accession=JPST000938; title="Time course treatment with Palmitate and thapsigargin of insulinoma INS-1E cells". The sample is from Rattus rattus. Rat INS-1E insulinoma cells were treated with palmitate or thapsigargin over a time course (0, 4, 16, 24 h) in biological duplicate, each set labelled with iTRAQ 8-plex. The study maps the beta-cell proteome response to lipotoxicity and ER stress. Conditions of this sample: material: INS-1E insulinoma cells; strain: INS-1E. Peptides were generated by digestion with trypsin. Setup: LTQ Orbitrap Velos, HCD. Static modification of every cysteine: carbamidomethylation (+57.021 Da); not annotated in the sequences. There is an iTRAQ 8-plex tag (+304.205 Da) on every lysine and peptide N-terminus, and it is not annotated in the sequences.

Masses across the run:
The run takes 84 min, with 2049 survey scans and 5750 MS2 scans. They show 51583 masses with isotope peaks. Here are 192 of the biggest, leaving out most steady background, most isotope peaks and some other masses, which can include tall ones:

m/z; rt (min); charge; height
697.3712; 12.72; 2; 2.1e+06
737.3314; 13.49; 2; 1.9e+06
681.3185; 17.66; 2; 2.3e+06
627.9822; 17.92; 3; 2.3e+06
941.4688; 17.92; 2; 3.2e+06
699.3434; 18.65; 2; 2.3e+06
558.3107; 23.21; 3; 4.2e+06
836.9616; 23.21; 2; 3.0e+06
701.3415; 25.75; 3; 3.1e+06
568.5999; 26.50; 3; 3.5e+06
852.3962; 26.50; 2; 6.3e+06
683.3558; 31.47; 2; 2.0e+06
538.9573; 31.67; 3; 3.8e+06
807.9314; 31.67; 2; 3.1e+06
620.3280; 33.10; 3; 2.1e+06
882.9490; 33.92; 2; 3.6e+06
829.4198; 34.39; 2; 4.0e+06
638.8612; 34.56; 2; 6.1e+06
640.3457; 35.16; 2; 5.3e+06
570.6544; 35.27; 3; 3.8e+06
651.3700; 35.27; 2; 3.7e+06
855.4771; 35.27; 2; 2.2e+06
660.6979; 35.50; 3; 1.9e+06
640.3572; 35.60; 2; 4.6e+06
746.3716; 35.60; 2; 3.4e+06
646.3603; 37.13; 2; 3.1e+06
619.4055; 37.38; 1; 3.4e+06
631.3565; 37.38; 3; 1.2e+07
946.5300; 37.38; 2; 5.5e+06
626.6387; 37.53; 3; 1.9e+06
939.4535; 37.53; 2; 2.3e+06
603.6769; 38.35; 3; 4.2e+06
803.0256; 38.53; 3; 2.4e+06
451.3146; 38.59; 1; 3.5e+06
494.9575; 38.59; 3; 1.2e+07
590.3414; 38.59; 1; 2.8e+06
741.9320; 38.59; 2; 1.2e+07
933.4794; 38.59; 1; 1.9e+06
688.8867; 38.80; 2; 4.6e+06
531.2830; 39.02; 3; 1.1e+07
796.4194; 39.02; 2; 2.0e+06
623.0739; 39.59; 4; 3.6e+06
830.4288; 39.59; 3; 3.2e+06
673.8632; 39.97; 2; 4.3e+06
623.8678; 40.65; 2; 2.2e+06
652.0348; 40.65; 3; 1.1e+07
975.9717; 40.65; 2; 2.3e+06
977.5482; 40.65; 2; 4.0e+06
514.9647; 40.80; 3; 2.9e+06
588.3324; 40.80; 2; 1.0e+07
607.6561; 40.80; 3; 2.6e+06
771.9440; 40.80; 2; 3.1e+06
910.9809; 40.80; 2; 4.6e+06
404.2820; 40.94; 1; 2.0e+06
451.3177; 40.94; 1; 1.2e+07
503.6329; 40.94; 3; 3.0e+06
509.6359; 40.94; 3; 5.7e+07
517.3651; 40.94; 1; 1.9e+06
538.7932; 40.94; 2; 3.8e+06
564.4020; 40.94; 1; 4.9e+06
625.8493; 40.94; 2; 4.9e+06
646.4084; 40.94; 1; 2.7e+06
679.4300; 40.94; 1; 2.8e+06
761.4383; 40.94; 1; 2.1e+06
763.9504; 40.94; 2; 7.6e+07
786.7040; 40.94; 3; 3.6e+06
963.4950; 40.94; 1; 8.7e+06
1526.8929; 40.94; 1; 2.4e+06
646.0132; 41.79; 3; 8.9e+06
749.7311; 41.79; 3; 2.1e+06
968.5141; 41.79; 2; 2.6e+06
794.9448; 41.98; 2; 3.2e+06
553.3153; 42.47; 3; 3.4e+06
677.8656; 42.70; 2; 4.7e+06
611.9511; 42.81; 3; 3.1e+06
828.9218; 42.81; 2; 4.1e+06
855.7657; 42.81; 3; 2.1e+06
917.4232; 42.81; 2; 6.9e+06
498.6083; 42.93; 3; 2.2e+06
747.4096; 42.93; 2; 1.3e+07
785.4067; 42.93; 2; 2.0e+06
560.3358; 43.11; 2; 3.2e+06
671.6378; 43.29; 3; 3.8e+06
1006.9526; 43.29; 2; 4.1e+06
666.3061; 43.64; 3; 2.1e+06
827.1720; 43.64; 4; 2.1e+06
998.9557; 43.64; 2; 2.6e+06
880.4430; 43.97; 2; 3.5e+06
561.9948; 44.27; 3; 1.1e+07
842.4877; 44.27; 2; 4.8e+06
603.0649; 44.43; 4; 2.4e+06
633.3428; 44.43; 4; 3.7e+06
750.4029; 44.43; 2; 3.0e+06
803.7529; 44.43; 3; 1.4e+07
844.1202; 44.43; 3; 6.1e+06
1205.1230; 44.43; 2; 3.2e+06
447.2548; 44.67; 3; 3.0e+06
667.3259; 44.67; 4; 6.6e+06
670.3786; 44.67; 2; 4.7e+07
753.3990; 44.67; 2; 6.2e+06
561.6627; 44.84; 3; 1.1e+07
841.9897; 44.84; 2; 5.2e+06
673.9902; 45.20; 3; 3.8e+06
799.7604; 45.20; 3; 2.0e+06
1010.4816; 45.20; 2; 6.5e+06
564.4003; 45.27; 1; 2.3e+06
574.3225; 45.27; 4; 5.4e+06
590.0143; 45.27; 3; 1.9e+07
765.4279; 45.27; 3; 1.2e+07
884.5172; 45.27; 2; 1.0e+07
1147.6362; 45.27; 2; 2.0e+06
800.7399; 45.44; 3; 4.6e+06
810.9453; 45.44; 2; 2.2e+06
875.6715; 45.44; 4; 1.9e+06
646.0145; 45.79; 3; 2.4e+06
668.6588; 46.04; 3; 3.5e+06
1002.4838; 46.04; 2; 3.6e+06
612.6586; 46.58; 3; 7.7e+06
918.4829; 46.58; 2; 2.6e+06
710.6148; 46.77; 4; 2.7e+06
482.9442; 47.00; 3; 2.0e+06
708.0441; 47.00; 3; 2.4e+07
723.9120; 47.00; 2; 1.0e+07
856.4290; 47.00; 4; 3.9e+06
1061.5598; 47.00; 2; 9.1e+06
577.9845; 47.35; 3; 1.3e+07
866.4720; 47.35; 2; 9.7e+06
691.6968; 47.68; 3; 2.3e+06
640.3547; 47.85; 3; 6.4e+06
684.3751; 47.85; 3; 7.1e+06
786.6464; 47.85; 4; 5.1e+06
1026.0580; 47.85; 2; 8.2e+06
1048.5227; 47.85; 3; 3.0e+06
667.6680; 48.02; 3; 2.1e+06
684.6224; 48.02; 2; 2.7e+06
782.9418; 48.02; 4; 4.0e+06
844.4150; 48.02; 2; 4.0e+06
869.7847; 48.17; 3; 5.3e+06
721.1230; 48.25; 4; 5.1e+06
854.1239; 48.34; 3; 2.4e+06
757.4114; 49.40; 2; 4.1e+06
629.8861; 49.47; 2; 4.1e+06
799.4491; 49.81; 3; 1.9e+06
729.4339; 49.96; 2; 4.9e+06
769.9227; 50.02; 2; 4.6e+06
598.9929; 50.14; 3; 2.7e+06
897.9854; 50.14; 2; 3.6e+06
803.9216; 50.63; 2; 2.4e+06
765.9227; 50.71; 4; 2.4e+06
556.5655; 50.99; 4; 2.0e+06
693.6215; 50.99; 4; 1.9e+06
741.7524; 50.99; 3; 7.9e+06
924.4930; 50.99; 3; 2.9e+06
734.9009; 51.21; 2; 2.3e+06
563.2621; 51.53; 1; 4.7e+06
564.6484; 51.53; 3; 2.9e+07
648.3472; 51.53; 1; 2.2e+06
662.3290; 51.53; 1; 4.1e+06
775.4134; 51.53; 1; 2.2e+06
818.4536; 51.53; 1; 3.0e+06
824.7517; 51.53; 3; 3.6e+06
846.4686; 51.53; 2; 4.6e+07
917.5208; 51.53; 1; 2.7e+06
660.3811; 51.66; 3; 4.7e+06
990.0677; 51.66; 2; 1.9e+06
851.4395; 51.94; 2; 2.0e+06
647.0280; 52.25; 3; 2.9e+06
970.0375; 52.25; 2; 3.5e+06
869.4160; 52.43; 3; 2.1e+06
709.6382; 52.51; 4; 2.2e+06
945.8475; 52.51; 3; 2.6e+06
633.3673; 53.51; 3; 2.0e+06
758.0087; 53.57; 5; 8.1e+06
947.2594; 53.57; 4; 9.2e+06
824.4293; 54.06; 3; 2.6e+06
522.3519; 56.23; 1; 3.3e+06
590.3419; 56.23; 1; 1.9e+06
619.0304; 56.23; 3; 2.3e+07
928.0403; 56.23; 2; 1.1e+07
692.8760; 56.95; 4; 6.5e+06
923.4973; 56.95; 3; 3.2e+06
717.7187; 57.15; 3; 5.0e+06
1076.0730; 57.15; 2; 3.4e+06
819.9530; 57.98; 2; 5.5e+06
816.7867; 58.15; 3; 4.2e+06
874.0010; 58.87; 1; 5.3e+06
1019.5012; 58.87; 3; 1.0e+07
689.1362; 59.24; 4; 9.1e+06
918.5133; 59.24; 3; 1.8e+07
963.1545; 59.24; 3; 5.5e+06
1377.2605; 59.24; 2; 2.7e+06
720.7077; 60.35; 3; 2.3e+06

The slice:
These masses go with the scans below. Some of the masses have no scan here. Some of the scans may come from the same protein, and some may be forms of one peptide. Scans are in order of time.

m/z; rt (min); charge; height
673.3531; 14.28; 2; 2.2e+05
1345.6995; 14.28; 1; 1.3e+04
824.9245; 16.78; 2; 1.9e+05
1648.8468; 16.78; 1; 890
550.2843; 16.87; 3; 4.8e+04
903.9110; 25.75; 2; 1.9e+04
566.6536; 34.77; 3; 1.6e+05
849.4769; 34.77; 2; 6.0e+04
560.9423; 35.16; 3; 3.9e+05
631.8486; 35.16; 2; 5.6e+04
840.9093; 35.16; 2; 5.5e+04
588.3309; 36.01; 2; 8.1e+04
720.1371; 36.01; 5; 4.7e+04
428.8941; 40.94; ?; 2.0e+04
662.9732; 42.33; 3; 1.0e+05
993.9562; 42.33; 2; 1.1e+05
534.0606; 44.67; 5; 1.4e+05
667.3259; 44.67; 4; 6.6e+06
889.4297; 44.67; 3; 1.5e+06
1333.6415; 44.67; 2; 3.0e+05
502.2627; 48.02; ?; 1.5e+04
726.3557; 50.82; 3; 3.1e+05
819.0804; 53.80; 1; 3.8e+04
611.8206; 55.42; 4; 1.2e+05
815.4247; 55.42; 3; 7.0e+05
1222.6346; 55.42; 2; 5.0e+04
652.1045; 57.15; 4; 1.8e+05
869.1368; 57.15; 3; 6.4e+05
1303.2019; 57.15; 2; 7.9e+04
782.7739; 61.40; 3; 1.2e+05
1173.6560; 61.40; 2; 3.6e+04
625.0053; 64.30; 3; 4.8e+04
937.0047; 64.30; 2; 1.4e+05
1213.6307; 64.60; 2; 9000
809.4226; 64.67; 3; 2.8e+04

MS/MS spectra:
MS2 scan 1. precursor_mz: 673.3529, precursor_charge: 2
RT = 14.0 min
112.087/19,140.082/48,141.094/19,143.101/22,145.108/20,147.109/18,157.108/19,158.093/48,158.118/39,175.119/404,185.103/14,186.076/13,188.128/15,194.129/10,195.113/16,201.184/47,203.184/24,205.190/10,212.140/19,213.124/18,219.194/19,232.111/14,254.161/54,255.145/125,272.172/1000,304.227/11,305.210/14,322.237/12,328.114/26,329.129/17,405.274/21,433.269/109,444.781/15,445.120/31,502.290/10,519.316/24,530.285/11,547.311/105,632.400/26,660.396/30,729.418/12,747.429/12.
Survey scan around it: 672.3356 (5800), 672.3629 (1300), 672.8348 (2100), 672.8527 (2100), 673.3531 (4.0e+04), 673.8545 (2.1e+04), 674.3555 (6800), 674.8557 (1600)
Best match: QNLSPDDPR
Assignment confidence: 0.99
Protein: Cystatin E/M (Cst6, A6HZ42, Rattus norvegicus)
Fragment annotation: 112.087 [imm R-NH3] | 157.108 [y1-H2O] | 158.093 [y1-NH3] | 175.119 [y1] | 254.161 [y2-H2O] | 255.145 [y2-NH3] | 272.172 [y2] | 305.210 [whole tag] | 328.114 [PDD internal] | 405.274 [a1] | 433.269 [b1] | 519.316 [a2] | 530.285 [b2-NH3] | 547.311 [b2] | 632.400 [a3] | 660.396 [b3] | 729.418 [b4-H2O] | 747.429 [b4]

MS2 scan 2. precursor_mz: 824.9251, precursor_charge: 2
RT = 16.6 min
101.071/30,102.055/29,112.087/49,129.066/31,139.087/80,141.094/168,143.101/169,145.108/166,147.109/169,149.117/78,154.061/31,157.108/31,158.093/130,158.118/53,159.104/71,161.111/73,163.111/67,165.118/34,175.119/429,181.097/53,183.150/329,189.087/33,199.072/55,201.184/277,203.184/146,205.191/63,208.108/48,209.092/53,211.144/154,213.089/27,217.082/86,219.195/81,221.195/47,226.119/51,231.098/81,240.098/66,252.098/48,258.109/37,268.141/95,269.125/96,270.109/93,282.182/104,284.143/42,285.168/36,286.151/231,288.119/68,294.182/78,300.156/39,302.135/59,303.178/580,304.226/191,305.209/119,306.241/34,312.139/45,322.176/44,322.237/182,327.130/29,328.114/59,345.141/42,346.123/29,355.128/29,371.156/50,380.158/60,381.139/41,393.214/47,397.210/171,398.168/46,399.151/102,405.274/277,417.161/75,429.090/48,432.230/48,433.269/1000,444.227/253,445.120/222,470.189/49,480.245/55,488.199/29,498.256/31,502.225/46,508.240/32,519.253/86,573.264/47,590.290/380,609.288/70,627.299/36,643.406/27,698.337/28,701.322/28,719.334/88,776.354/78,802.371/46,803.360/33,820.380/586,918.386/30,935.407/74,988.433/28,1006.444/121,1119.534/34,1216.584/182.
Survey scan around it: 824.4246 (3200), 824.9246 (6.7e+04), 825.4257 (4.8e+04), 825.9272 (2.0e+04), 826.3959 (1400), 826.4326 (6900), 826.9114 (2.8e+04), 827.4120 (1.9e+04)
Best match: QPIADTEASEQR
Assignment confidence: 0.99
Protein: Nucleoporin NUP188 (Nup188, F1LRC6, Rattus norvegicus)
Fragment annotation: 101.071 [imm Q] | 102.055 [imm E] | 112.087 [imm R-NH3] | 157.108 [y1-H2O] | 158.093 [y1-NH3] | 175.119 [y1] | 183.150 [PI-CO internal] | 189.087 [DT-CO internal] | 199.072 [DT-H2O internal] | 211.144 [PI internal] | 213.089 [TE-H2O internal] | 217.082 [DT internal] | 231.098 [TE internal] | 240.098 [EQ-H2O internal] | 258.109 [EQ internal] | 270.109 [ADT-H2O internal] | 282.182 [PIA internal] | 285.168 [y2-H2O] | 286.151 [y2-NH3] | 288.119 [ADT internal] | 300.156 [IAD internal] | 302.135 [TEA internal] | 303.178 [y2] | 305.209 [whole tag] | 327.130 [SEQ-H2O internal] | 328.114 [DTE-H2O internal] | 345.141 [SEQ internal] | 346.123 [DTE internal] | 397.210 [PIAD internal] | 405.274 [a1] | 417.161 [ADTE internal] | 433.269 [b1] | 498.256 [PIADT internal] | 502.225 [y4-NH3] | 519.253 [y4] | 573.264 [y5-NH3] | 590.290 [y5] | 627.299 [PIADTE internal] | 643.406 [b3] | 701.322 [y6-H2O] | 719.334 [y6] | 802.371 [y7-H2O] | 803.360 [y7-NH3] | 820.380 [y7] | 918.386 [y8-NH3] | 935.407 [y8] | 988.433 [y9-H2O] | 1006.444 [y9] | 1119.534 [y10] | 1216.584 [y11]

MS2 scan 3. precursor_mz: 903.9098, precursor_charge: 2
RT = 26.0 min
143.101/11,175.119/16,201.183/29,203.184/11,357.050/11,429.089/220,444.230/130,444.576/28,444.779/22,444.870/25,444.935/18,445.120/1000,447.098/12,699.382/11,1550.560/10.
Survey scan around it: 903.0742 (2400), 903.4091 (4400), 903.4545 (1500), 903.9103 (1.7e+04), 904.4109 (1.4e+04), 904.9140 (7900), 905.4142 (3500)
Best match: unassigned

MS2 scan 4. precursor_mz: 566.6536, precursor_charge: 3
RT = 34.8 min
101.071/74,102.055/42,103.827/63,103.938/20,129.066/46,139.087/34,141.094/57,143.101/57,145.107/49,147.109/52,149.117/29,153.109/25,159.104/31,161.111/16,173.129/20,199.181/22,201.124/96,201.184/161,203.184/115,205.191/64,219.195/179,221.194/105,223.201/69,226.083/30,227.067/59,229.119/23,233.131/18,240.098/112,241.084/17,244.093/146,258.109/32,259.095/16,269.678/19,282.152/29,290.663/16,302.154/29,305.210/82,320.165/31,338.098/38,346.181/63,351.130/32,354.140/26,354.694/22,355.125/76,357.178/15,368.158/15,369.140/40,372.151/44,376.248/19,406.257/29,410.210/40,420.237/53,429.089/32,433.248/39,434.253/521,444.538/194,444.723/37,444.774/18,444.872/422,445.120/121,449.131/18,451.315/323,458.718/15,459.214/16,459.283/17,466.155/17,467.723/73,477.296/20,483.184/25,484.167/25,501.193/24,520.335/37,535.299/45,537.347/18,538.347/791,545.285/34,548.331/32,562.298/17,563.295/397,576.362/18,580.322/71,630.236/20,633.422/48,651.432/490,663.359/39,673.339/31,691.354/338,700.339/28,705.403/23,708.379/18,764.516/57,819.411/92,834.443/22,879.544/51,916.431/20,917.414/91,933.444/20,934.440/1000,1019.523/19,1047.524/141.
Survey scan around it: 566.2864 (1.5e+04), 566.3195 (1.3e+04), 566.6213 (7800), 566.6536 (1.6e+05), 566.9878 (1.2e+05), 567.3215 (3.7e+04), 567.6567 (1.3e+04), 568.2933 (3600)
Best match: EEQQDILSK
Assignment confidence: 0.99
Protein: Cyclin-G-associated kinase (Gak, P97874, Rattus norvegicus)
Fragment annotation: 101.071 [imm Q] | 102.055 [imm E] | 173.129 [LS-CO internal] | 201.124 [LS internal] | 229.119 [DI internal] | 240.098 [EQ-H2O internal] | 244.093 [QD internal] | 258.109 [EQ internal] | 269.678 [y2^2+] | 305.210 [whole tag] | 357.178 [QDI internal] | 372.151 [QQD internal] | 406.257 [a1] | 434.253 [b1] | 451.315 [y1] | 501.193 [EQQD internal] | 520.335 [y2-H2O] | 535.299 [a2] | 538.347 [y2] | 545.285 [b2-H2O] | 563.295 [b2] | 633.422 [y3-H2O] | 651.432 [y3] | 663.359 [a3] | 673.339 [b3-H2O] | 691.354 [b3] | 764.516 [y4] | 819.411 [b4] | 879.544 [y5] | 916.431 [b5-H2O] | 917.414 [b5-NH3] | 934.440 [b5] | 1019.523 [a6] | 1047.524 [b6]

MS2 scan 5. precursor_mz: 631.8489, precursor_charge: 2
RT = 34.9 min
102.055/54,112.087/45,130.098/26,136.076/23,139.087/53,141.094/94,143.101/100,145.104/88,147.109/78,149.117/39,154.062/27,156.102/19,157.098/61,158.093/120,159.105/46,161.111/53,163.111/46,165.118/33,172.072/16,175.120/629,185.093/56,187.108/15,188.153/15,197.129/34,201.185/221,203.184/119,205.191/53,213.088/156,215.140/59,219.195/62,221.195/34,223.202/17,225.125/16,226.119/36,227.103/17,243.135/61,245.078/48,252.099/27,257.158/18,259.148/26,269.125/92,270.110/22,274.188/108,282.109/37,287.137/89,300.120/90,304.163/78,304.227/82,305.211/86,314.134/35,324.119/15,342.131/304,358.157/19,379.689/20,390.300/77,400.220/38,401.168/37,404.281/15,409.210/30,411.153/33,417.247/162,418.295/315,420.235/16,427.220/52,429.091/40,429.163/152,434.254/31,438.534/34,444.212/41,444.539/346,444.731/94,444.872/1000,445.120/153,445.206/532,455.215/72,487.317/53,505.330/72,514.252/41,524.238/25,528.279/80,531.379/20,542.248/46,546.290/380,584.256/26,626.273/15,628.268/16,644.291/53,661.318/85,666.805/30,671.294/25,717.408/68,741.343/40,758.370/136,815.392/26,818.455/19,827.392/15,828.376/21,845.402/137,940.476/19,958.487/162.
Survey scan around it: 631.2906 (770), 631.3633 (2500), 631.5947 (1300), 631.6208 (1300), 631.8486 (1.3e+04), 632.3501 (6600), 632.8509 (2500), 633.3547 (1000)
Best match: ISPDEIER
Assignment confidence: 0.99
Protein: Tumor necrosis factor receptor superfamily member 11B (Tnfrsf11b, O08727, Rattus norvegicus)
Fragment annotation: 102.055 [imm E] | 112.087 [imm R-NH3] | 158.093 [y1-NH3] | 175.120 [y1] | 282.109 [SPD-H2O internal] | 287.137 [y2-NH3] | 300.120 [SPD internal] | 304.163 [y2] | 305.211 [whole tag] | 324.119 [PDE-H2O internal] | 342.131 [PDE internal] | 358.157 [DEI internal] | 379.689 [y6^2+] | 390.300 [a1] | 400.220 [y3-NH3] | 417.247 [y3] | 418.295 [b1] | 429.163 [SPDE internal] | 455.215 [PDEI internal] | 487.317 [b2-H2O] | 505.330 [b2] | 528.279 [y4-H2O] | 546.290 [y4] | 584.256 [PDEIE internal] | 644.291 [y5-NH3] | 661.318 [y5] | 717.408 [b4] | 741.343 [y6-NH3] | 758.370 [y6] | 827.392 [y7-H2O] | 828.376 [y7-NH3] | 845.402 [y7]

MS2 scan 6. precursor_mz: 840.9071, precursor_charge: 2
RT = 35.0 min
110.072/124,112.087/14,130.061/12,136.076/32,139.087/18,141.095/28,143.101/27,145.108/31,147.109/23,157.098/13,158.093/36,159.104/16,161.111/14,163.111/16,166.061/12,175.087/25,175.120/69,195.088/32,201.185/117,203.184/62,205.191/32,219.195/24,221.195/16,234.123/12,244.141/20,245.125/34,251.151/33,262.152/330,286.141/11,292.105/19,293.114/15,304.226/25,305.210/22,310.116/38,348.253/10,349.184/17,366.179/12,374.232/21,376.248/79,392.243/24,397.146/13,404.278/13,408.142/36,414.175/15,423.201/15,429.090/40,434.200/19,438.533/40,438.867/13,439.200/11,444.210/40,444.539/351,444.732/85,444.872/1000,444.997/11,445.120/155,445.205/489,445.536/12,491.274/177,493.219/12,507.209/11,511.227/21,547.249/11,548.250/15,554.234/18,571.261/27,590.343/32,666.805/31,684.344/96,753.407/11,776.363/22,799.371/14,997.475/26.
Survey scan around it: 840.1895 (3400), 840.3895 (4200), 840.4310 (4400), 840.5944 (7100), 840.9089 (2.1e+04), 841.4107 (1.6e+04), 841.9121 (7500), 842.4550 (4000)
Best match: ADVYEDIHGDSR
Assignment confidence: 0.99
Protein: Splicing factor, arginine/serine-rich 14 (Predicted) (Sugp2, A6KA71, Rattus norvegicus)
Fragment annotation: 110.072 [imm H] | 112.087 [imm R-NH3] | 136.076 [imm Y] | 158.093 [y1-NH3] | 175.120 [y1] | 244.141 [y2-H2O] | 245.125 [y2-NH3] | 262.152 [y2] | 305.210 [whole tag] | 310.116 [HGD internal] | 348.253 [a1] | 366.179 [DIH internal] | 376.248 [b1] | 397.146 [HGDS internal] | 408.142 [YED internal] | 423.201 [DIHG internal] | 434.200 [y4] | 491.274 [b2] | 507.209 [DVYE internal] | 554.234 [y5-NH3] | 571.261 [y5] | 590.343 [b3] | 684.344 [y6] | 753.407 [b4] | 799.371 [y7] | 997.475 [b6]

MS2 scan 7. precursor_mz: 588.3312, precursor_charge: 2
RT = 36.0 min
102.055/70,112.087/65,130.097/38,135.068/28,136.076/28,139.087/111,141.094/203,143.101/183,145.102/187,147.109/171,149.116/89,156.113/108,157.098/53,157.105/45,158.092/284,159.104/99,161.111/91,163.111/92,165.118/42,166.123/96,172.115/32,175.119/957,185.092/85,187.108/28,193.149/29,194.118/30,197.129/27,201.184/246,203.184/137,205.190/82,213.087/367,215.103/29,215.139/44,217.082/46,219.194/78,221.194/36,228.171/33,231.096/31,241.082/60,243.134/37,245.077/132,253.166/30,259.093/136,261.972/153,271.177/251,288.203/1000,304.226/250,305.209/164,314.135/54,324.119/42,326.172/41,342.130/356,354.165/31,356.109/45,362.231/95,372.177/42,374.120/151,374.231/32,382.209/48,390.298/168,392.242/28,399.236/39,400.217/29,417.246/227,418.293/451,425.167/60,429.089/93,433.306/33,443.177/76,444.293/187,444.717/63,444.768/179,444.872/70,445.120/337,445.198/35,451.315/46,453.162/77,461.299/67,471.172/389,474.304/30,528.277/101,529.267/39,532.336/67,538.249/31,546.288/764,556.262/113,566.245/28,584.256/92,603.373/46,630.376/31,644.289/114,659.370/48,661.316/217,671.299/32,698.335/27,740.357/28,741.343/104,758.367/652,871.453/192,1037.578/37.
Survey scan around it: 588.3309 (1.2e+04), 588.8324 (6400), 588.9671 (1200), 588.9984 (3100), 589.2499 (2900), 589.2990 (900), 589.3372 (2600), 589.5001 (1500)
Best match: IPDEELR
Assignment confidence: 0.99
Protein: Endophilin-A2 (Sh3gl1, O35964, Rattus norvegicus) (or a close relative)
Fragment annotation: 102.055 [imm E] | 112.087 [imm R-NH3] | 157.105 [y1-H2O] | 158.092 [y1-NH3] | 175.119 [y1] | 185.092 [PD-CO internal] | 213.087 [PD internal] | 215.139 [EL-CO internal] | 217.082 [DE-CO internal] | 231.096 [EE-CO internal] | 241.082 [EE-H2O internal] | 243.134 [EL internal] | 245.077 [DE internal] | 259.093 [EE internal] | 271.177 [y2-NH3] | 288.203 [y2] | 305.209 [whole tag] | 324.119 [PDE-H2O internal] | 342.130 [PDE internal] | 354.165 [EEL-H2O internal] | 356.109 [DEE-H2O internal] | 372.177 [EEL internal] | 374.120 [DEE internal] | 390.298 [a1] | 399.236 [y3-H2O] | 400.217 [y3-NH3] | 417.246 [y3] | 418.293 [b1] | 471.172 [PDEE internal] | 528.277 [y4-H2O] | 529.267 [y4-NH3] | 546.288 [y4] | 584.256 [PDEEL internal] | 630.376 [b3] | 644.289 [y5-NH3] | 661.316 [y5] | 740.357 [y6-H2O] | 741.343 [y6-NH3] | 758.367 [y6]

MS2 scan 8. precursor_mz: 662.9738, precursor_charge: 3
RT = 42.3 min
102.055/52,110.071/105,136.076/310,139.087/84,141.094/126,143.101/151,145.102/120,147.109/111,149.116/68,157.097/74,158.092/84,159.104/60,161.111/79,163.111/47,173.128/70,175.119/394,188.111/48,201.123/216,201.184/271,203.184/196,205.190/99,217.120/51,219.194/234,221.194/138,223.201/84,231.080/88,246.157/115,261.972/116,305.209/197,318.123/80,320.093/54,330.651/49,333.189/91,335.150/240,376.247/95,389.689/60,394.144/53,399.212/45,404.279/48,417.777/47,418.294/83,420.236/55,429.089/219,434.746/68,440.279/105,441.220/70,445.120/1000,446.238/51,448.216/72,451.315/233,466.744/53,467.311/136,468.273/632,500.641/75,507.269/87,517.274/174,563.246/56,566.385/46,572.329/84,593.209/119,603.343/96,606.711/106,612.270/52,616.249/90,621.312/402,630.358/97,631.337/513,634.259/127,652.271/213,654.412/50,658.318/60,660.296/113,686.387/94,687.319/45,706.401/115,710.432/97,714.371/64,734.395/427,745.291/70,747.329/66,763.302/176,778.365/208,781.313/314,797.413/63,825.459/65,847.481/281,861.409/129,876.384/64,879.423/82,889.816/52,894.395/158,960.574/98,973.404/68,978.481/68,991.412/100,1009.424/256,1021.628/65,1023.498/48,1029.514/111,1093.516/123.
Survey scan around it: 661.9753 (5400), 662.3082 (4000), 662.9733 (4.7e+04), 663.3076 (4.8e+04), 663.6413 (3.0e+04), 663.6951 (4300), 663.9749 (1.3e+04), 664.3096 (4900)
Best match: YYM[Oxidation]TVDIESTECR
Assignment confidence: 0.99
Protein: Cystatin E/M (Cst6, A6HZ42, Rattus norvegicus)
Fragment annotation: 102.055 [imm E] | 136.076 [imm Y] | 158.092 [y1-NH3] | 175.119 [y1] | 305.209 [whole tag] | 318.123 [y2-NH3] | 335.150 [y2] | 440.279 [a1] | 468.273 [b1] | 603.343 [a2] | 631.337 [b2] | 634.259 [y5-H2O] | 652.271 [y5] | 714.371 [b3-CH4SO] | 763.302 [y6-H2O] | 778.365 [b3] | 781.313 [y6] | 861.409 [b4-H2O] | 876.384 [y7-H2O] | 879.423 [b4] | 894.395 [y7] | 978.481 [b5] | 991.412 [y8-H2O] | 1009.424 [y8] | 1029.514 [b6-CH4SO] | 1093.516 [b6]

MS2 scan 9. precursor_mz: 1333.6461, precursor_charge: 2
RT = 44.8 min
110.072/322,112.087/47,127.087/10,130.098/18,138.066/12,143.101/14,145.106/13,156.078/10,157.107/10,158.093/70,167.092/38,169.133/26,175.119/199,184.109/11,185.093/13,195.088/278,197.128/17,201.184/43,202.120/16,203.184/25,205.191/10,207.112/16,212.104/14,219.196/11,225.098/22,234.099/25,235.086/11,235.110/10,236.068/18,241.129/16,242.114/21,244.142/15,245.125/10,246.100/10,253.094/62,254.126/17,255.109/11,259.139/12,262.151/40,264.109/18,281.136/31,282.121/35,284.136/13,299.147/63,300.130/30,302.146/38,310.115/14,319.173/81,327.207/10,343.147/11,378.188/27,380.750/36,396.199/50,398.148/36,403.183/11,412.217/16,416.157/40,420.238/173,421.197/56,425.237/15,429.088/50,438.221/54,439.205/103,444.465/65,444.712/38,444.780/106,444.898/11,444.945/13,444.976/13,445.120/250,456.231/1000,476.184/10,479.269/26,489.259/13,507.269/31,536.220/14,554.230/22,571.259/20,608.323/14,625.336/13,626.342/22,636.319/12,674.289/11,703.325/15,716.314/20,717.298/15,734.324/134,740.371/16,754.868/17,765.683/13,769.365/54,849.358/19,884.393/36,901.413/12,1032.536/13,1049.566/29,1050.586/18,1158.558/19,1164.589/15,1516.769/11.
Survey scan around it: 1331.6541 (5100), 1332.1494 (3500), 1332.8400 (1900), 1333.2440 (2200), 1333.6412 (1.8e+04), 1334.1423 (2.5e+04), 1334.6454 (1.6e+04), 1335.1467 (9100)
Best match: DSFDDRGPSLNPVLDYDHGSR
Assignment confidence: 0.99
Protein: Matrin-3 (Matr3, P43244, Rattus norvegicus)
Fragment annotation: 110.072 [imm H] | 112.087 [imm R-NH3] | 157.107 [y1-H2O] | 158.093 [y1-NH3] | 167.092 [HG-CO internal] | 169.133 [PV-CO internal] | 175.119 [y1] | 184.109 [NP-CO internal] | 185.093 [PS internal] | 195.088 [HG internal] | 197.128 [PV internal] | 207.112 [SF-CO internal] | 212.104 [NP internal] | 225.098 [DH-CO internal] | 235.110 [SF internal] | 242.114 [GPS internal] | 244.142 [y2-H2O] | 245.125 [y2-NH3] | 253.094 [DH internal] | 262.151 [y2] | 264.109 [HGS-H2O internal] | 282.121 [HGS internal] | 302.146 [y3-NH3] | 310.115 [DHG internal] | 319.173 [y3] | 412.217 [PSLN internal] | 416.157 [YDH internal] | 420.238 [b1] | 425.237 [PVLD internal] | 438.221 [y4-H2O] | 439.205 [y4-NH3] | 456.231 [y4] | 489.259 [b2-H2O] | 507.269 [b2] | 554.230 [y5-NH3] | 571.259 [y5] | 626.342 [a3] | 703.325 [PVLDYD internal] | 716.314 [y6-H2O] | 717.298 [y6-NH3] | 734.324 [y6] | 754.868 [b11^2+] | 769.365 [b4] | 849.358 [y7] | 884.393 [b5] | 1158.558 [y10]

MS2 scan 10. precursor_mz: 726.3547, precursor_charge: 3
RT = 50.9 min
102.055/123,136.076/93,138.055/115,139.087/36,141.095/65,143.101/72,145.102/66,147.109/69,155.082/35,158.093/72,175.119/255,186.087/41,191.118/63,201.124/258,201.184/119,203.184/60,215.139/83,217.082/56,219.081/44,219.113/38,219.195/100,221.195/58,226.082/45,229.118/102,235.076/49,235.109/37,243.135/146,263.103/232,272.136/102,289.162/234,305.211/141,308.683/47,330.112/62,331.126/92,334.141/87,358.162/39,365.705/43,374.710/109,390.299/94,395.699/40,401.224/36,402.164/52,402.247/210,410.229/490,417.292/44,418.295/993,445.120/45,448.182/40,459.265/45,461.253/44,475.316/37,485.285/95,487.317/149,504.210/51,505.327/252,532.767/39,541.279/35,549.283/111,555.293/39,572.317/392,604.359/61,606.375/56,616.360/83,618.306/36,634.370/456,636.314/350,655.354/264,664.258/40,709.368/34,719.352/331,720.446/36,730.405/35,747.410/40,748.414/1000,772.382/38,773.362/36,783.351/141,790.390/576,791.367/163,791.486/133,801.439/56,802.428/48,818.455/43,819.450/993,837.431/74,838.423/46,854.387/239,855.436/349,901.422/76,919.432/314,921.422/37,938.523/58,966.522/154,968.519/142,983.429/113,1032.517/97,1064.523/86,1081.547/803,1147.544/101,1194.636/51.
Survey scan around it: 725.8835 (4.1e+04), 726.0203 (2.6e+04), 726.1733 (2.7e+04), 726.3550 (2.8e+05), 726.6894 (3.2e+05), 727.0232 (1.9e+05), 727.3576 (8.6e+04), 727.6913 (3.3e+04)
Best match: LSENAFDLEAM[Oxidation]SM[Oxidation]LNR
Assignment confidence: 0.99
Protein: Protein SON (Son, F1MAQ7, Rattus norvegicus)
Fragment annotation: 102.055 [imm E] | 158.093 [y1-NH3] | 175.119 [y1] | 186.087 [NA internal] | 191.118 [AF-CO internal] | 201.124 [DL-CO internal] | 215.139 [LE-CO internal] | 217.082 [SE internal] | 219.081 [AM[Oxidation] internal] | 219.113 [AF internal] | 229.118 [DL internal] | 235.076 [M[Oxidation]S internal] | 235.109 [FD-CO internal] | 243.135 [LE internal] | 263.103 [FD internal] | 272.136 [y2-NH3] | 289.162 [y2] | 305.211 [whole tag] | 331.126 [SEN internal] | 334.141 [AFD internal] | 358.162 [DLE internal] | 390.299 [a1] | 402.164 [SENA internal] | 402.247 [y3] | 418.295 [b1] | 448.182 [NAFD internal] | 485.285 [y4-CH4SO] | 487.317 [b2-H2O] | 505.327 [b2] | 549.283 [y4] | 572.317 [y5-CH4SO] | 606.375 [a3] | 616.360 [b3-H2O] | 618.306 [y5-H2O] | 634.370 [b3] | 636.314 [y5] | 719.352 [y6-CH4SO] | 730.405 [b4-H2O] | 748.414 [b4] | 783.351 [y6] | 790.390 [y7-CH4SO] | 801.439 [b5-H2O] | 802.428 [b5-NH3] | 819.450 [b5] | 854.387 [y7] | 919.432 [y8-CH4SO] | 938.523 [a6] | 966.522 [b6] | 983.429 [y8] | 1032.517 [y9-CH4SO] | 1064.523 [b7-NH3] | 1081.547 [b7] | 1147.544 [y10-CH4SO] | 1194.636 [b8]

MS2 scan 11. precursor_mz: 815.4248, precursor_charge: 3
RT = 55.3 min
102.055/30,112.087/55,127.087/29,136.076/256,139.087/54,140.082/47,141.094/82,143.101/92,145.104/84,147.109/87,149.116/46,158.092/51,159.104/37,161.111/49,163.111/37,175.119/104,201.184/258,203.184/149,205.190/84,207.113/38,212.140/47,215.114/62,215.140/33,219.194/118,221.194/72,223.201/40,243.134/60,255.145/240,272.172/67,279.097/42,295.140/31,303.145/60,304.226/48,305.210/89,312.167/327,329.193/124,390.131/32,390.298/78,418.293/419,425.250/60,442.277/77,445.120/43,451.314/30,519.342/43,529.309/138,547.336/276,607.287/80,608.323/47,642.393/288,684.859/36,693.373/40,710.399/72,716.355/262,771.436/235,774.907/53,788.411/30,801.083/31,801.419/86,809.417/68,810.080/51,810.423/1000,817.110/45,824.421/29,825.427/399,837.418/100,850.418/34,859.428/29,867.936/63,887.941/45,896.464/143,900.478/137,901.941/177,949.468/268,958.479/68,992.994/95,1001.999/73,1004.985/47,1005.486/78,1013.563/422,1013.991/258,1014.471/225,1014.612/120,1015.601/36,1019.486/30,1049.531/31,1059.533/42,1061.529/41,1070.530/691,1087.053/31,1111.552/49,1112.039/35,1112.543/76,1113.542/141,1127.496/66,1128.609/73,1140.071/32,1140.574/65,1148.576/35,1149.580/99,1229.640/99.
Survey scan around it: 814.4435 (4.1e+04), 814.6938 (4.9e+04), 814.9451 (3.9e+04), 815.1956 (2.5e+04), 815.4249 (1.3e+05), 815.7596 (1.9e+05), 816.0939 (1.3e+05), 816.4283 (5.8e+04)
Best match: LEYDAYRTDLEELSLGPR
Assignment confidence: 0.99
Protein: Arfaptin-2 (Arfip2, Q6AY65, Rattus norvegicus)
Fragment annotation: 102.055 [imm E] | 112.087 [imm R-NH3] | 136.076 [imm Y] | 158.092 [y1-NH3] | 175.119 [y1] | 215.140 [LE-CO internal] | 243.134 [LE internal] | 255.145 [y2-NH3] | 272.172 [y2] | 279.097 [YD internal] | 305.210 [whole tag] | 312.167 [y3-NH3] | 329.193 [y3] | 390.298 [a1] | 418.293 [b1] | 425.250 [y4-NH3] | 442.277 [y4] | 519.342 [a2] | 529.309 [y5] | 547.336 [b2] | 608.323 [b7^2+] | 642.393 [y6] | 684.859 [y12-NH3^2+] | 693.373 [y12^2+] | 710.399 [b3] | 716.355 [b9^2+] | 771.436 [y7] | 774.907 [y13^2+] | 801.419 [y14-H2O^2+] | 809.417 [prec-H2O^3+] | 810.423 [y14^2+] | 825.427 [b4] | 837.418 [b11^2+] | 859.428 [y15-NH3^2+] | 867.936 [y15^2+] | 896.464 [b5] | 900.478 [y8] | 901.941 [b12^2+] | 949.468 [y16^2+] | 958.479 [b13^2+] | 992.994 [b14-H2O^2+] | 1001.999 [b14^2+] | 1004.985 [y17-H2O^2+] | 1005.486 [y17-H2O^2+ M+1] | 1013.563 [y9] | 1013.991 [y17^2+] | 1049.531 [b15-H2O^2+] | 1059.533 [b6] | 1087.053 [b16^2+] | 1229.640 [y11]

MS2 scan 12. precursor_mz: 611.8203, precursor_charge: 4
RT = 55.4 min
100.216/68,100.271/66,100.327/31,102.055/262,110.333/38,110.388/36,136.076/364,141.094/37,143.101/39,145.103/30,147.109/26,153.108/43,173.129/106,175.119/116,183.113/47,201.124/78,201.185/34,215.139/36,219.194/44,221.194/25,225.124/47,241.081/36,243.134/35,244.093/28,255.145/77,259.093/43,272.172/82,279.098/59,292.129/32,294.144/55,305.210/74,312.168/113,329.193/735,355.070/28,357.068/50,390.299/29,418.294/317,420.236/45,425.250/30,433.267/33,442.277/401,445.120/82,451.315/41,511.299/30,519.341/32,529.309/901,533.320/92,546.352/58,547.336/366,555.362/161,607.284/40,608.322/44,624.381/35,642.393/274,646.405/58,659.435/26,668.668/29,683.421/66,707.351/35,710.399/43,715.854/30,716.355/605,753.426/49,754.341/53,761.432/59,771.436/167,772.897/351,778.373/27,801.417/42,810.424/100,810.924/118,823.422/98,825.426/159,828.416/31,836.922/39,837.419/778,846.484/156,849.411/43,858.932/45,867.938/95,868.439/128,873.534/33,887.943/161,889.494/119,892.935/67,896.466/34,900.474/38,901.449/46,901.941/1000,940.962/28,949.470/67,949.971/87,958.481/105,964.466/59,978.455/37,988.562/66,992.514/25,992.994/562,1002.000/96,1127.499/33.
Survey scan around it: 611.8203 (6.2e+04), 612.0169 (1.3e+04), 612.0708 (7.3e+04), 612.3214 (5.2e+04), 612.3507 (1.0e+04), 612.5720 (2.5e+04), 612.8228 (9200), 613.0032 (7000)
Same neutral mass as scan 11, in a different charge state and at about the same time. Shared peaks include scan 11's y4, y5, y6, y7, y8, y14^2+, y15^2+ and y16^2+.
Best match: LEYDAYRTDLEELSLGPR
Assignment confidence: 0.99
Protein: Arfaptin-2 (Arfip2, Q6AY65, Rattus norvegicus)
Fragment annotation: 102.055 [imm E] | 136.076 [imm Y] | 173.129 [LS-CO internal] | 175.119 [y1] | 183.113 [LS-H2O internal] | 201.124 [LS internal] | 215.139 [LE-CO internal] | 225.124 [LE-H2O internal] | 241.081 [EE-H2O internal] | 243.134 [LE internal] | 255.145 [y2-NH3] | 259.093 [EE internal] | 272.172 [y2] | 279.098 [YD internal] | 305.210 [whole tag] | 312.168 [y3-NH3] | 329.193 [y3] | 390.299 [a1] | 418.294 [b1] | 425.250 [y4-NH3] | 442.277 [y4] | 511.299 [y5-H2O] | 519.341 [a2] | 529.309 [y5] | 547.336 [b2] | 608.322 [b7^2+] | 624.381 [y6-H2O] | 642.393 [y6] | 707.351 [b9-H2O^2+] | 710.399 [b3] | 716.355 [b9^2+] | 753.426 [y7-H2O] | 771.436 [y7] | 772.897 [b10^2+] | 801.417 [y14-H2O^2+] | 810.424 [y14^2+] | 810.924 [y14^2+ M+1] | 825.426 [b4] | 828.416 [b11-H2O^2+] | 837.419 [b11^2+] | 858.932 [y15-H2O^2+] | 867.938 [y15^2+] | 868.439 [y15^2+ M+1] | 892.935 [b12-H2O^2+] | 896.466 [b5] | 900.474 [y8] | 901.941 [b12^2+] | 940.962 [y16-NH3^2+] | 949.470 [y16^2+] | 949.971 [b13-NH3^2+] | 958.481 [b13^2+] | 992.994 [b14-H2O^2+] | 1002.000 [b14^2+]

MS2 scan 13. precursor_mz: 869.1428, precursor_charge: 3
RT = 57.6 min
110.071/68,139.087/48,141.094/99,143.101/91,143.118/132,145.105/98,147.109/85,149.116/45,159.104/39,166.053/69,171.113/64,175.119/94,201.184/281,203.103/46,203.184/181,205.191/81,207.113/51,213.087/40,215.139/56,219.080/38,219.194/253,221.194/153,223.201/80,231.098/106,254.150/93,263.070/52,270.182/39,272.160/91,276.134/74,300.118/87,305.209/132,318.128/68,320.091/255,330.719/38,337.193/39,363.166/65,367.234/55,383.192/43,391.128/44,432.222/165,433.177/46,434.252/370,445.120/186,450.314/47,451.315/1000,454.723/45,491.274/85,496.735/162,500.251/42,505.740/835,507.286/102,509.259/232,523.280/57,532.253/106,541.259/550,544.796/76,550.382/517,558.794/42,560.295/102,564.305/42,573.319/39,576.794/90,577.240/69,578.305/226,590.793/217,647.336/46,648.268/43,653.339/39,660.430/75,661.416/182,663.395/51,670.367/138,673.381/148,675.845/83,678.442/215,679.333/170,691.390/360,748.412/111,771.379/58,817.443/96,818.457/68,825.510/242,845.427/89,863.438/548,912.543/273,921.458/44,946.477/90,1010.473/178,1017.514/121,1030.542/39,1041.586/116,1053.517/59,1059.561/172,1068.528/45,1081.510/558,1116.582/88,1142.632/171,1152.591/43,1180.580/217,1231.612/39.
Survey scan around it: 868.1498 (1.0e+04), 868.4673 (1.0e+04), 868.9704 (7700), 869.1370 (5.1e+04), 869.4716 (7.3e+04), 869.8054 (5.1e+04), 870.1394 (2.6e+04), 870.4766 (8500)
Best match: EGSIGDM[Oxidation]AVLGITESFQVK
Assignment confidence: 0.90
Protein: T-complex protein 1 subunit beta (Cct2, Q5XIM9, Rattus norvegicus)
Fragment annotation: 143.118 [IG-CO internal] | 171.113 [IG internal] | 203.103 [TE-CO internal] | 213.087 [TE-H2O internal] | 215.139 [IT internal] | 219.080 [M[Oxidation]A internal] | 231.098 [TE internal] | 254.150 [GIT-H2O internal] | 263.070 [DM[Oxidation] internal] | 270.182 [VLG internal] | 272.160 [GIT internal] | 276.134 [FQ internal] | 300.118 [TES-H2O internal] | 305.209 [whole tag] | 318.128 [TES internal] | 320.091 [GDM[Oxidation] internal] | 363.166 [SFQ internal] | 391.128 [GDM[Oxidation]A internal] | 433.177 [IGDM[Oxidation] internal] | 434.252 [b1] | 451.315 [y1] | 491.274 [b2] | 550.382 [y2] | 560.295 [b3-H2O] | 578.305 [b3] | 660.430 [y3-H2O] | 661.416 [y3-NH3] | 663.395 [a4] | 673.381 [b4-H2O] | 678.442 [y3] | 691.390 [b4] | 748.412 [b5] | 825.510 [y4] | 845.427 [b6-H2O] | 863.438 [b6] | 912.543 [y5] | 946.477 [b7-CH4SO] | 1010.473 [b7] | 1017.514 [b8-CH4SO] | 1041.586 [y6] | 1053.517 [a8] | 1081.510 [b8] | 1116.582 [b9-CH4SO] | 1142.632 [y7] | 1152.591 [a9] | 1180.580 [b9]

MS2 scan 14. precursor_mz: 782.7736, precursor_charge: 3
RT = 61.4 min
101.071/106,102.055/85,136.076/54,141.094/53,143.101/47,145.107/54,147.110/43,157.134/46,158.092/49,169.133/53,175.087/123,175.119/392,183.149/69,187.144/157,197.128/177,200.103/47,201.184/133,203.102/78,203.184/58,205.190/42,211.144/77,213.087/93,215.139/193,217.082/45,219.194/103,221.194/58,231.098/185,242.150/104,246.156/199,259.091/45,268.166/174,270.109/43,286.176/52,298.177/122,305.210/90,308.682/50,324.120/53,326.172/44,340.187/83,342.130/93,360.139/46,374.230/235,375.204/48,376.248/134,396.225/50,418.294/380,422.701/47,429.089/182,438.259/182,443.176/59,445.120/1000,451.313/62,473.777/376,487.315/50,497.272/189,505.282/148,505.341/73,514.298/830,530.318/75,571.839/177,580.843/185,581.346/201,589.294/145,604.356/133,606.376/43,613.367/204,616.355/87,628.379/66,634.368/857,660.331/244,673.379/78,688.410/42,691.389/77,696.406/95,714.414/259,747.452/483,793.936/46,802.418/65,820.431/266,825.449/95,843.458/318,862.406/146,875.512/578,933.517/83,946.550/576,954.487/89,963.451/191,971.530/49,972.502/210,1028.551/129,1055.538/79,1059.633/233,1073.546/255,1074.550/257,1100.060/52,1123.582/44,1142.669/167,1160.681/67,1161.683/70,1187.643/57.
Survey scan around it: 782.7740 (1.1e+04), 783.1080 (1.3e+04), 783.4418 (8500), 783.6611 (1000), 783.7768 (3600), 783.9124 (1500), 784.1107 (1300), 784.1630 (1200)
Best match: LSEIQALTLTEETVPLER
Assignment confidence: 0.99
Protein: Protein arginine methyltransferase NDUFAF7, mitochondrial (Ndufaf7, Q5XI79, Rattus norvegicus)
Fragment annotation: 101.071 [imm Q] | 102.055 [imm E] | 158.092 [y1-NH3] | 169.133 [VP-CO internal] | 175.119 [y1] | 183.149 [PL-CO internal] | 187.144 [LT-CO internal] | 197.128 [VP internal] | 200.103 [QA internal] | 203.102 [TE-CO internal] | 211.144 [PL internal] | 213.087 [TE-H2O internal] | 215.139 [LT internal] | 217.082 [SE internal] | 231.098 [TE internal] | 242.150 [IQ internal] | 259.091 [EE internal] | 268.166 [ALT-H2O internal] | 286.176 [ALT internal] | 298.177 [TVP internal] | 305.210 [whole tag] | 340.187 [PLE internal] | 342.130 [TEE-H2O internal] | 360.139 [TEE internal] | 418.294 [b1] | 487.315 [b2-H2O] | 497.272 [y4-NH3] | 514.298 [y4] | 606.376 [a3] | 613.367 [y5] | 616.355 [b3-H2O] | 634.368 [b3] | 696.406 [y6-H2O] | 714.414 [y6] | 747.452 [b4] | 825.449 [y7-H2O] | 843.458 [y7] | 875.512 [b5] | 946.550 [b6] | 954.487 [y8-H2O] | 972.502 [y8] | 1055.538 [y9-H2O] | 1059.633 [b7] | 1073.546 [y9] | 1074.550 [y9 M+1] | 1142.669 [b8-H2O] | 1160.681 [b8] | 1161.683 [b8 M+1]

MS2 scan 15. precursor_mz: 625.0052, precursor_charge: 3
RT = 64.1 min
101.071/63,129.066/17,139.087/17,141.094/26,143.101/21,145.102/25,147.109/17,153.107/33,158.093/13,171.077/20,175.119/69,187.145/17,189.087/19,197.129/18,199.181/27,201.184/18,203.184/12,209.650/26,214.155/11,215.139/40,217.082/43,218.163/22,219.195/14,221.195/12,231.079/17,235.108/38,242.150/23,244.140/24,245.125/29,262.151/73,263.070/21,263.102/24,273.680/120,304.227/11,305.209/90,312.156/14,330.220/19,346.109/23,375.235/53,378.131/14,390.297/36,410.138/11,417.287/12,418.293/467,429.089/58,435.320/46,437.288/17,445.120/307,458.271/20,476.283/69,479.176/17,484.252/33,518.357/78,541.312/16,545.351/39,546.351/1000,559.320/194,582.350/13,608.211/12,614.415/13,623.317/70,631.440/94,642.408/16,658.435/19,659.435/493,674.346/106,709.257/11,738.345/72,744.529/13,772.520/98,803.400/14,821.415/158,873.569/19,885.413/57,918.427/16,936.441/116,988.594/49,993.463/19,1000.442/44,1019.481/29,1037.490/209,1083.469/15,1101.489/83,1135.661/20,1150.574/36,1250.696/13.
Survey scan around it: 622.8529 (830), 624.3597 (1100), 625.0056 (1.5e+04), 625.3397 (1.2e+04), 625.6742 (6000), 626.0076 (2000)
Best match: LQIITDFDM[Oxidation]TLSR
Assignment confidence: 0.99
Protein: 5'-nucleotidase (Nt5c3a, A6K120, Rattus norvegicus)
Fragment annotation: 101.071 [imm Q] | 158.093 [y1-NH3] | 175.119 [y1] | 187.145 [IT-CO internal] | 189.087 [TD-CO internal] | 197.129 [IT-H2O internal] | 214.155 [QI-CO internal] | 215.139 [IT internal] | 217.082 [TD internal] | 235.108 [DF-CO internal] | 242.150 [QI internal] | 244.140 [y2-H2O] | 245.125 [y2-NH3] | 262.151 [y2] | 263.070 [DM[Oxidation] internal] | 263.102 [DF internal] | 305.209 [whole tag] | 312.156 [y5^2+] | 375.235 [y3] | 378.131 [DFD internal] | 390.297 [a1] | 410.138 [FDM[Oxidation] internal] | 418.293 [b1] | 458.271 [y4-H2O] | 476.283 [y4] | 479.176 [TDFD internal] | 518.357 [a2] | 546.351 [b2] | 559.320 [y5-CH4SO] | 623.317 [y5] | 631.440 [a3] | 642.408 [b3-NH3] | 659.435 [b3] | 674.346 [y6-CH4SO] | 738.345 [y6] | 744.529 [a4] | 772.520 [b4] | 821.415 [y7-CH4SO] | 873.569 [b5] | 885.413 [y7] | 936.441 [y8-CH4SO] | 988.594 [b6] | 1000.442 [y8] | 1037.490 [y9-CH4SO] | 1083.469 [y9-H2O] | 1101.489 [y9] | 1135.661 [b7] | 1150.574 [y10-CH4SO] | 1250.696 [b8]

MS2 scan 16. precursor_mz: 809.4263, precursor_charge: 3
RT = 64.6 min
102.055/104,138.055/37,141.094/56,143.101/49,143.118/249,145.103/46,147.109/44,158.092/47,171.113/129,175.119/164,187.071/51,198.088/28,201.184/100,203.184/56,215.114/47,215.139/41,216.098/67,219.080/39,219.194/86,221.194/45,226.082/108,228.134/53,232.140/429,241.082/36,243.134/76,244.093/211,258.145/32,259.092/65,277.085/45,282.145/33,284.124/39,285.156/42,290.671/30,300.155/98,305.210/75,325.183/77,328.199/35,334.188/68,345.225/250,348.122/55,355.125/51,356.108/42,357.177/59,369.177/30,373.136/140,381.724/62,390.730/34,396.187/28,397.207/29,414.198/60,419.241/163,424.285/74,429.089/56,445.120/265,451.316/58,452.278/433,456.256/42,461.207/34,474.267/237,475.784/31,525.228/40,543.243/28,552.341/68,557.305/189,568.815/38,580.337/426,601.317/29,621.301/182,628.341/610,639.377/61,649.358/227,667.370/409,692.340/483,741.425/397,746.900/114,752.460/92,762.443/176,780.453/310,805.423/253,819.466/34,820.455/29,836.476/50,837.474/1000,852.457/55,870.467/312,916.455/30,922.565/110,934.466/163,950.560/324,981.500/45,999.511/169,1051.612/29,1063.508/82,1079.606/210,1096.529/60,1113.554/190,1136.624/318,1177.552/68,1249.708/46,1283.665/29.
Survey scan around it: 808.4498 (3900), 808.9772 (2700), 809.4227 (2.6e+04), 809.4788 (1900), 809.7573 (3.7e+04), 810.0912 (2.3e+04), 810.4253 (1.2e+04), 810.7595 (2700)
Best match: FQSLGLEGLNEEIAM[Oxidation]ELGR
Assignment confidence: 0.90
Protein: Asparagine synthetase domain-containing protein 1 (Asnsd1, A6INT9, Rattus norvegicus)
Fragment annotation: 102.055 [imm E] | 143.118 [LG-CO internal] | 158.092 [y1-NH3] | 171.113 [LG internal] | 175.119 [y1] | 187.071 [EG internal] | 198.088 [QS-H2O internal] | 215.114 [y2-NH3] | 215.139 [LE-CO internal] | 216.098 [QS internal] | 219.080 [AM[Oxidation] internal] | 226.082 [NE-H2O internal] | 228.134 [LN internal] | 232.140 [y2] | 241.082 [EE-H2O internal] | 243.134 [LE internal] | 244.093 [NE internal] | 258.145 [SLG internal] | 259.092 [EE internal] | 277.085 [M[Oxidation]E internal] | 282.145 [GLE-H2O internal] | 285.156 [GLN internal] | 300.155 [GLE internal] | 305.210 [whole tag] | 328.199 [y3-NH3] | 345.225 [y3] | 348.122 [AM[Oxidation]E internal] | 355.125 [NEE-H2O internal] | 357.177 [LNE internal] | 373.136 [NEE internal] | 414.198 [EGLN internal] | 424.285 [a1] | 452.278 [b1] | 456.256 [y4-H2O] | 461.207 [EIAM[Oxidation] internal] | 474.267 [y4] | 552.341 [a2] | 557.305 [y5-CH4SO] | 580.337 [b2] | 621.301 [y5] | 628.341 [y6-CH4SO] | 639.377 [a3] | 649.358 [b3-H2O] | 667.370 [b3] | 692.340 [y6] | 741.425 [y7-CH4SO] | 752.460 [a4] | 762.443 [b4-H2O] | 780.453 [b4] | 805.423 [y7] | 819.466 [b5-H2O] | 820.455 [b5-NH3] | 837.474 [b5] | 870.467 [y8-CH4SO] | 916.455 [y8-H2O] | 922.565 [a6] | 934.466 [y8] | 950.560 [b6] | 999.511 [y9-CH4SO] | 1051.612 [a7] | 1063.508 [y9] | 1079.606 [b7] | 1113.554 [y10-CH4SO] | 1136.624 [b8] | 1177.552 [y10] | 1249.708 [b9] | 1283.665 [y12-CH4SO]

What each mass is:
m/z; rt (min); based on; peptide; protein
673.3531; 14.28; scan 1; QNLSPDDPR; Cst6
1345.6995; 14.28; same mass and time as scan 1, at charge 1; QNLSPDDPR; Cst6
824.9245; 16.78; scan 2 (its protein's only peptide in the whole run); QPIADTEASEQR; Nup188 (rests on one peptide)
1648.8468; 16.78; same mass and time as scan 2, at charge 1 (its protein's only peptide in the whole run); QPIADTEASEQR; Nup188 (rests on one peptide)
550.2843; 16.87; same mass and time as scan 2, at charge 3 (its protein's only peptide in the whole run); QPIADTEASEQR; Nup188 (rests on one peptide)
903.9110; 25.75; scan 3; not assigned; -
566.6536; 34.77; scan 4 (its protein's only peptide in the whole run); EEQQDILSK; Gak (rests on one peptide)
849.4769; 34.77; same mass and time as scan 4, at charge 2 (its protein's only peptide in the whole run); EEQQDILSK; Gak (rests on one peptide)
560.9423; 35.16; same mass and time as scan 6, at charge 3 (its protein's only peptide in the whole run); ADVYEDIHGDSR; Sugp2 (rests on one peptide)
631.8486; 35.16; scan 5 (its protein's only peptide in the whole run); ISPDEIER; Tnfrsf11b (rests on one peptide)
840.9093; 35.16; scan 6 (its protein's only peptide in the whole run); ADVYEDIHGDSR; Sugp2 (rests on one peptide)
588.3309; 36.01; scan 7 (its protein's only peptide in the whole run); IPDEELR; Sh3gl1 (or a close relative) (rests on one peptide)
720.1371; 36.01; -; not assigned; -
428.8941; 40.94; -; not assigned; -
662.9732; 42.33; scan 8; YYM[Oxidation]TVDIESTECR; Cst6
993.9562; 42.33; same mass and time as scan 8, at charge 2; YYM[Oxidation]TVDIESTECR; Cst6
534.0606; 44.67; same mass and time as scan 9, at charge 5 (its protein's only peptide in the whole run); DSFDDRGPSLNPVLDYDHGSR; Matr3 (rests on one peptide)
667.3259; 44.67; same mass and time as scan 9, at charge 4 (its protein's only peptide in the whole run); DSFDDRGPSLNPVLDYDHGSR; Matr3 (rests on one peptide)
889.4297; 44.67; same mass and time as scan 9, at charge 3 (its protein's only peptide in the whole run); DSFDDRGPSLNPVLDYDHGSR; Matr3 (rests on one peptide)
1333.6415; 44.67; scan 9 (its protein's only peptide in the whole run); DSFDDRGPSLNPVLDYDHGSR; Matr3 (rests on one peptide)
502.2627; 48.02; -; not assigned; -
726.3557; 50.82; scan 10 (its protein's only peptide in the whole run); LSENAFDLEAM[Oxidation]SM[Oxidation]LNR; Son (rests on one peptide)
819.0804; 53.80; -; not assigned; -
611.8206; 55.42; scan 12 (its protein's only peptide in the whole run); LEYDAYRTDLEELSLGPR; Arfip2 (rests on one peptide)
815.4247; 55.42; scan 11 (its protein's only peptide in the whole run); LEYDAYRTDLEELSLGPR; Arfip2 (rests on one peptide)
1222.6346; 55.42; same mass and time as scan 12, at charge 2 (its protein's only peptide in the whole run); LEYDAYRTDLEELSLGPR; Arfip2 (rests on one peptide)
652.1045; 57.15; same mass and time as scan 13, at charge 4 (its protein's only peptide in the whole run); EGSIGDM[Oxidation]AVLGITESFQVK; Cct2 (rests on one peptide)
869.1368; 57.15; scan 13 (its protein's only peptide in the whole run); EGSIGDM[Oxidation]AVLGITESFQVK; Cct2 (rests on one peptide)
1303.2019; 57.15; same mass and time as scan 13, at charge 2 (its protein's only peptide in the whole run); EGSIGDM[Oxidation]AVLGITESFQVK; Cct2 (rests on one peptide)
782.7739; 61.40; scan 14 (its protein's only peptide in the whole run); LSEIQALTLTEETVPLER; Ndufaf7 (rests on one peptide)
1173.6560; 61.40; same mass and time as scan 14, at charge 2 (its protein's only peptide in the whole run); LSEIQALTLTEETVPLER; Ndufaf7 (rests on one peptide)
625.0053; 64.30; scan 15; LQIITDFDM[Oxidation]TLSR; Nt5c3a
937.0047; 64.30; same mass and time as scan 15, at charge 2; LQIITDFDM[Oxidation]TLSR; Nt5c3a
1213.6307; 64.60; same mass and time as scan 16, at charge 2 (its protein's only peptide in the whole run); FQSLGLEGLNEEIAM[Oxidation]ELGR; Asnsd1 (rests on one peptide)
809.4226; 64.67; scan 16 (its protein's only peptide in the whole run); FQSLGLEGLNEEIAM[Oxidation]ELGR; Asnsd1 (rests on one peptide)

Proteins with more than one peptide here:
- Scans 1 and 8: 2 peptides of Cystatin E/M (Cst6, A6HZ42, Rattus norvegicus). These scans cover residues 39-47 and 87-99 of its 149 residues.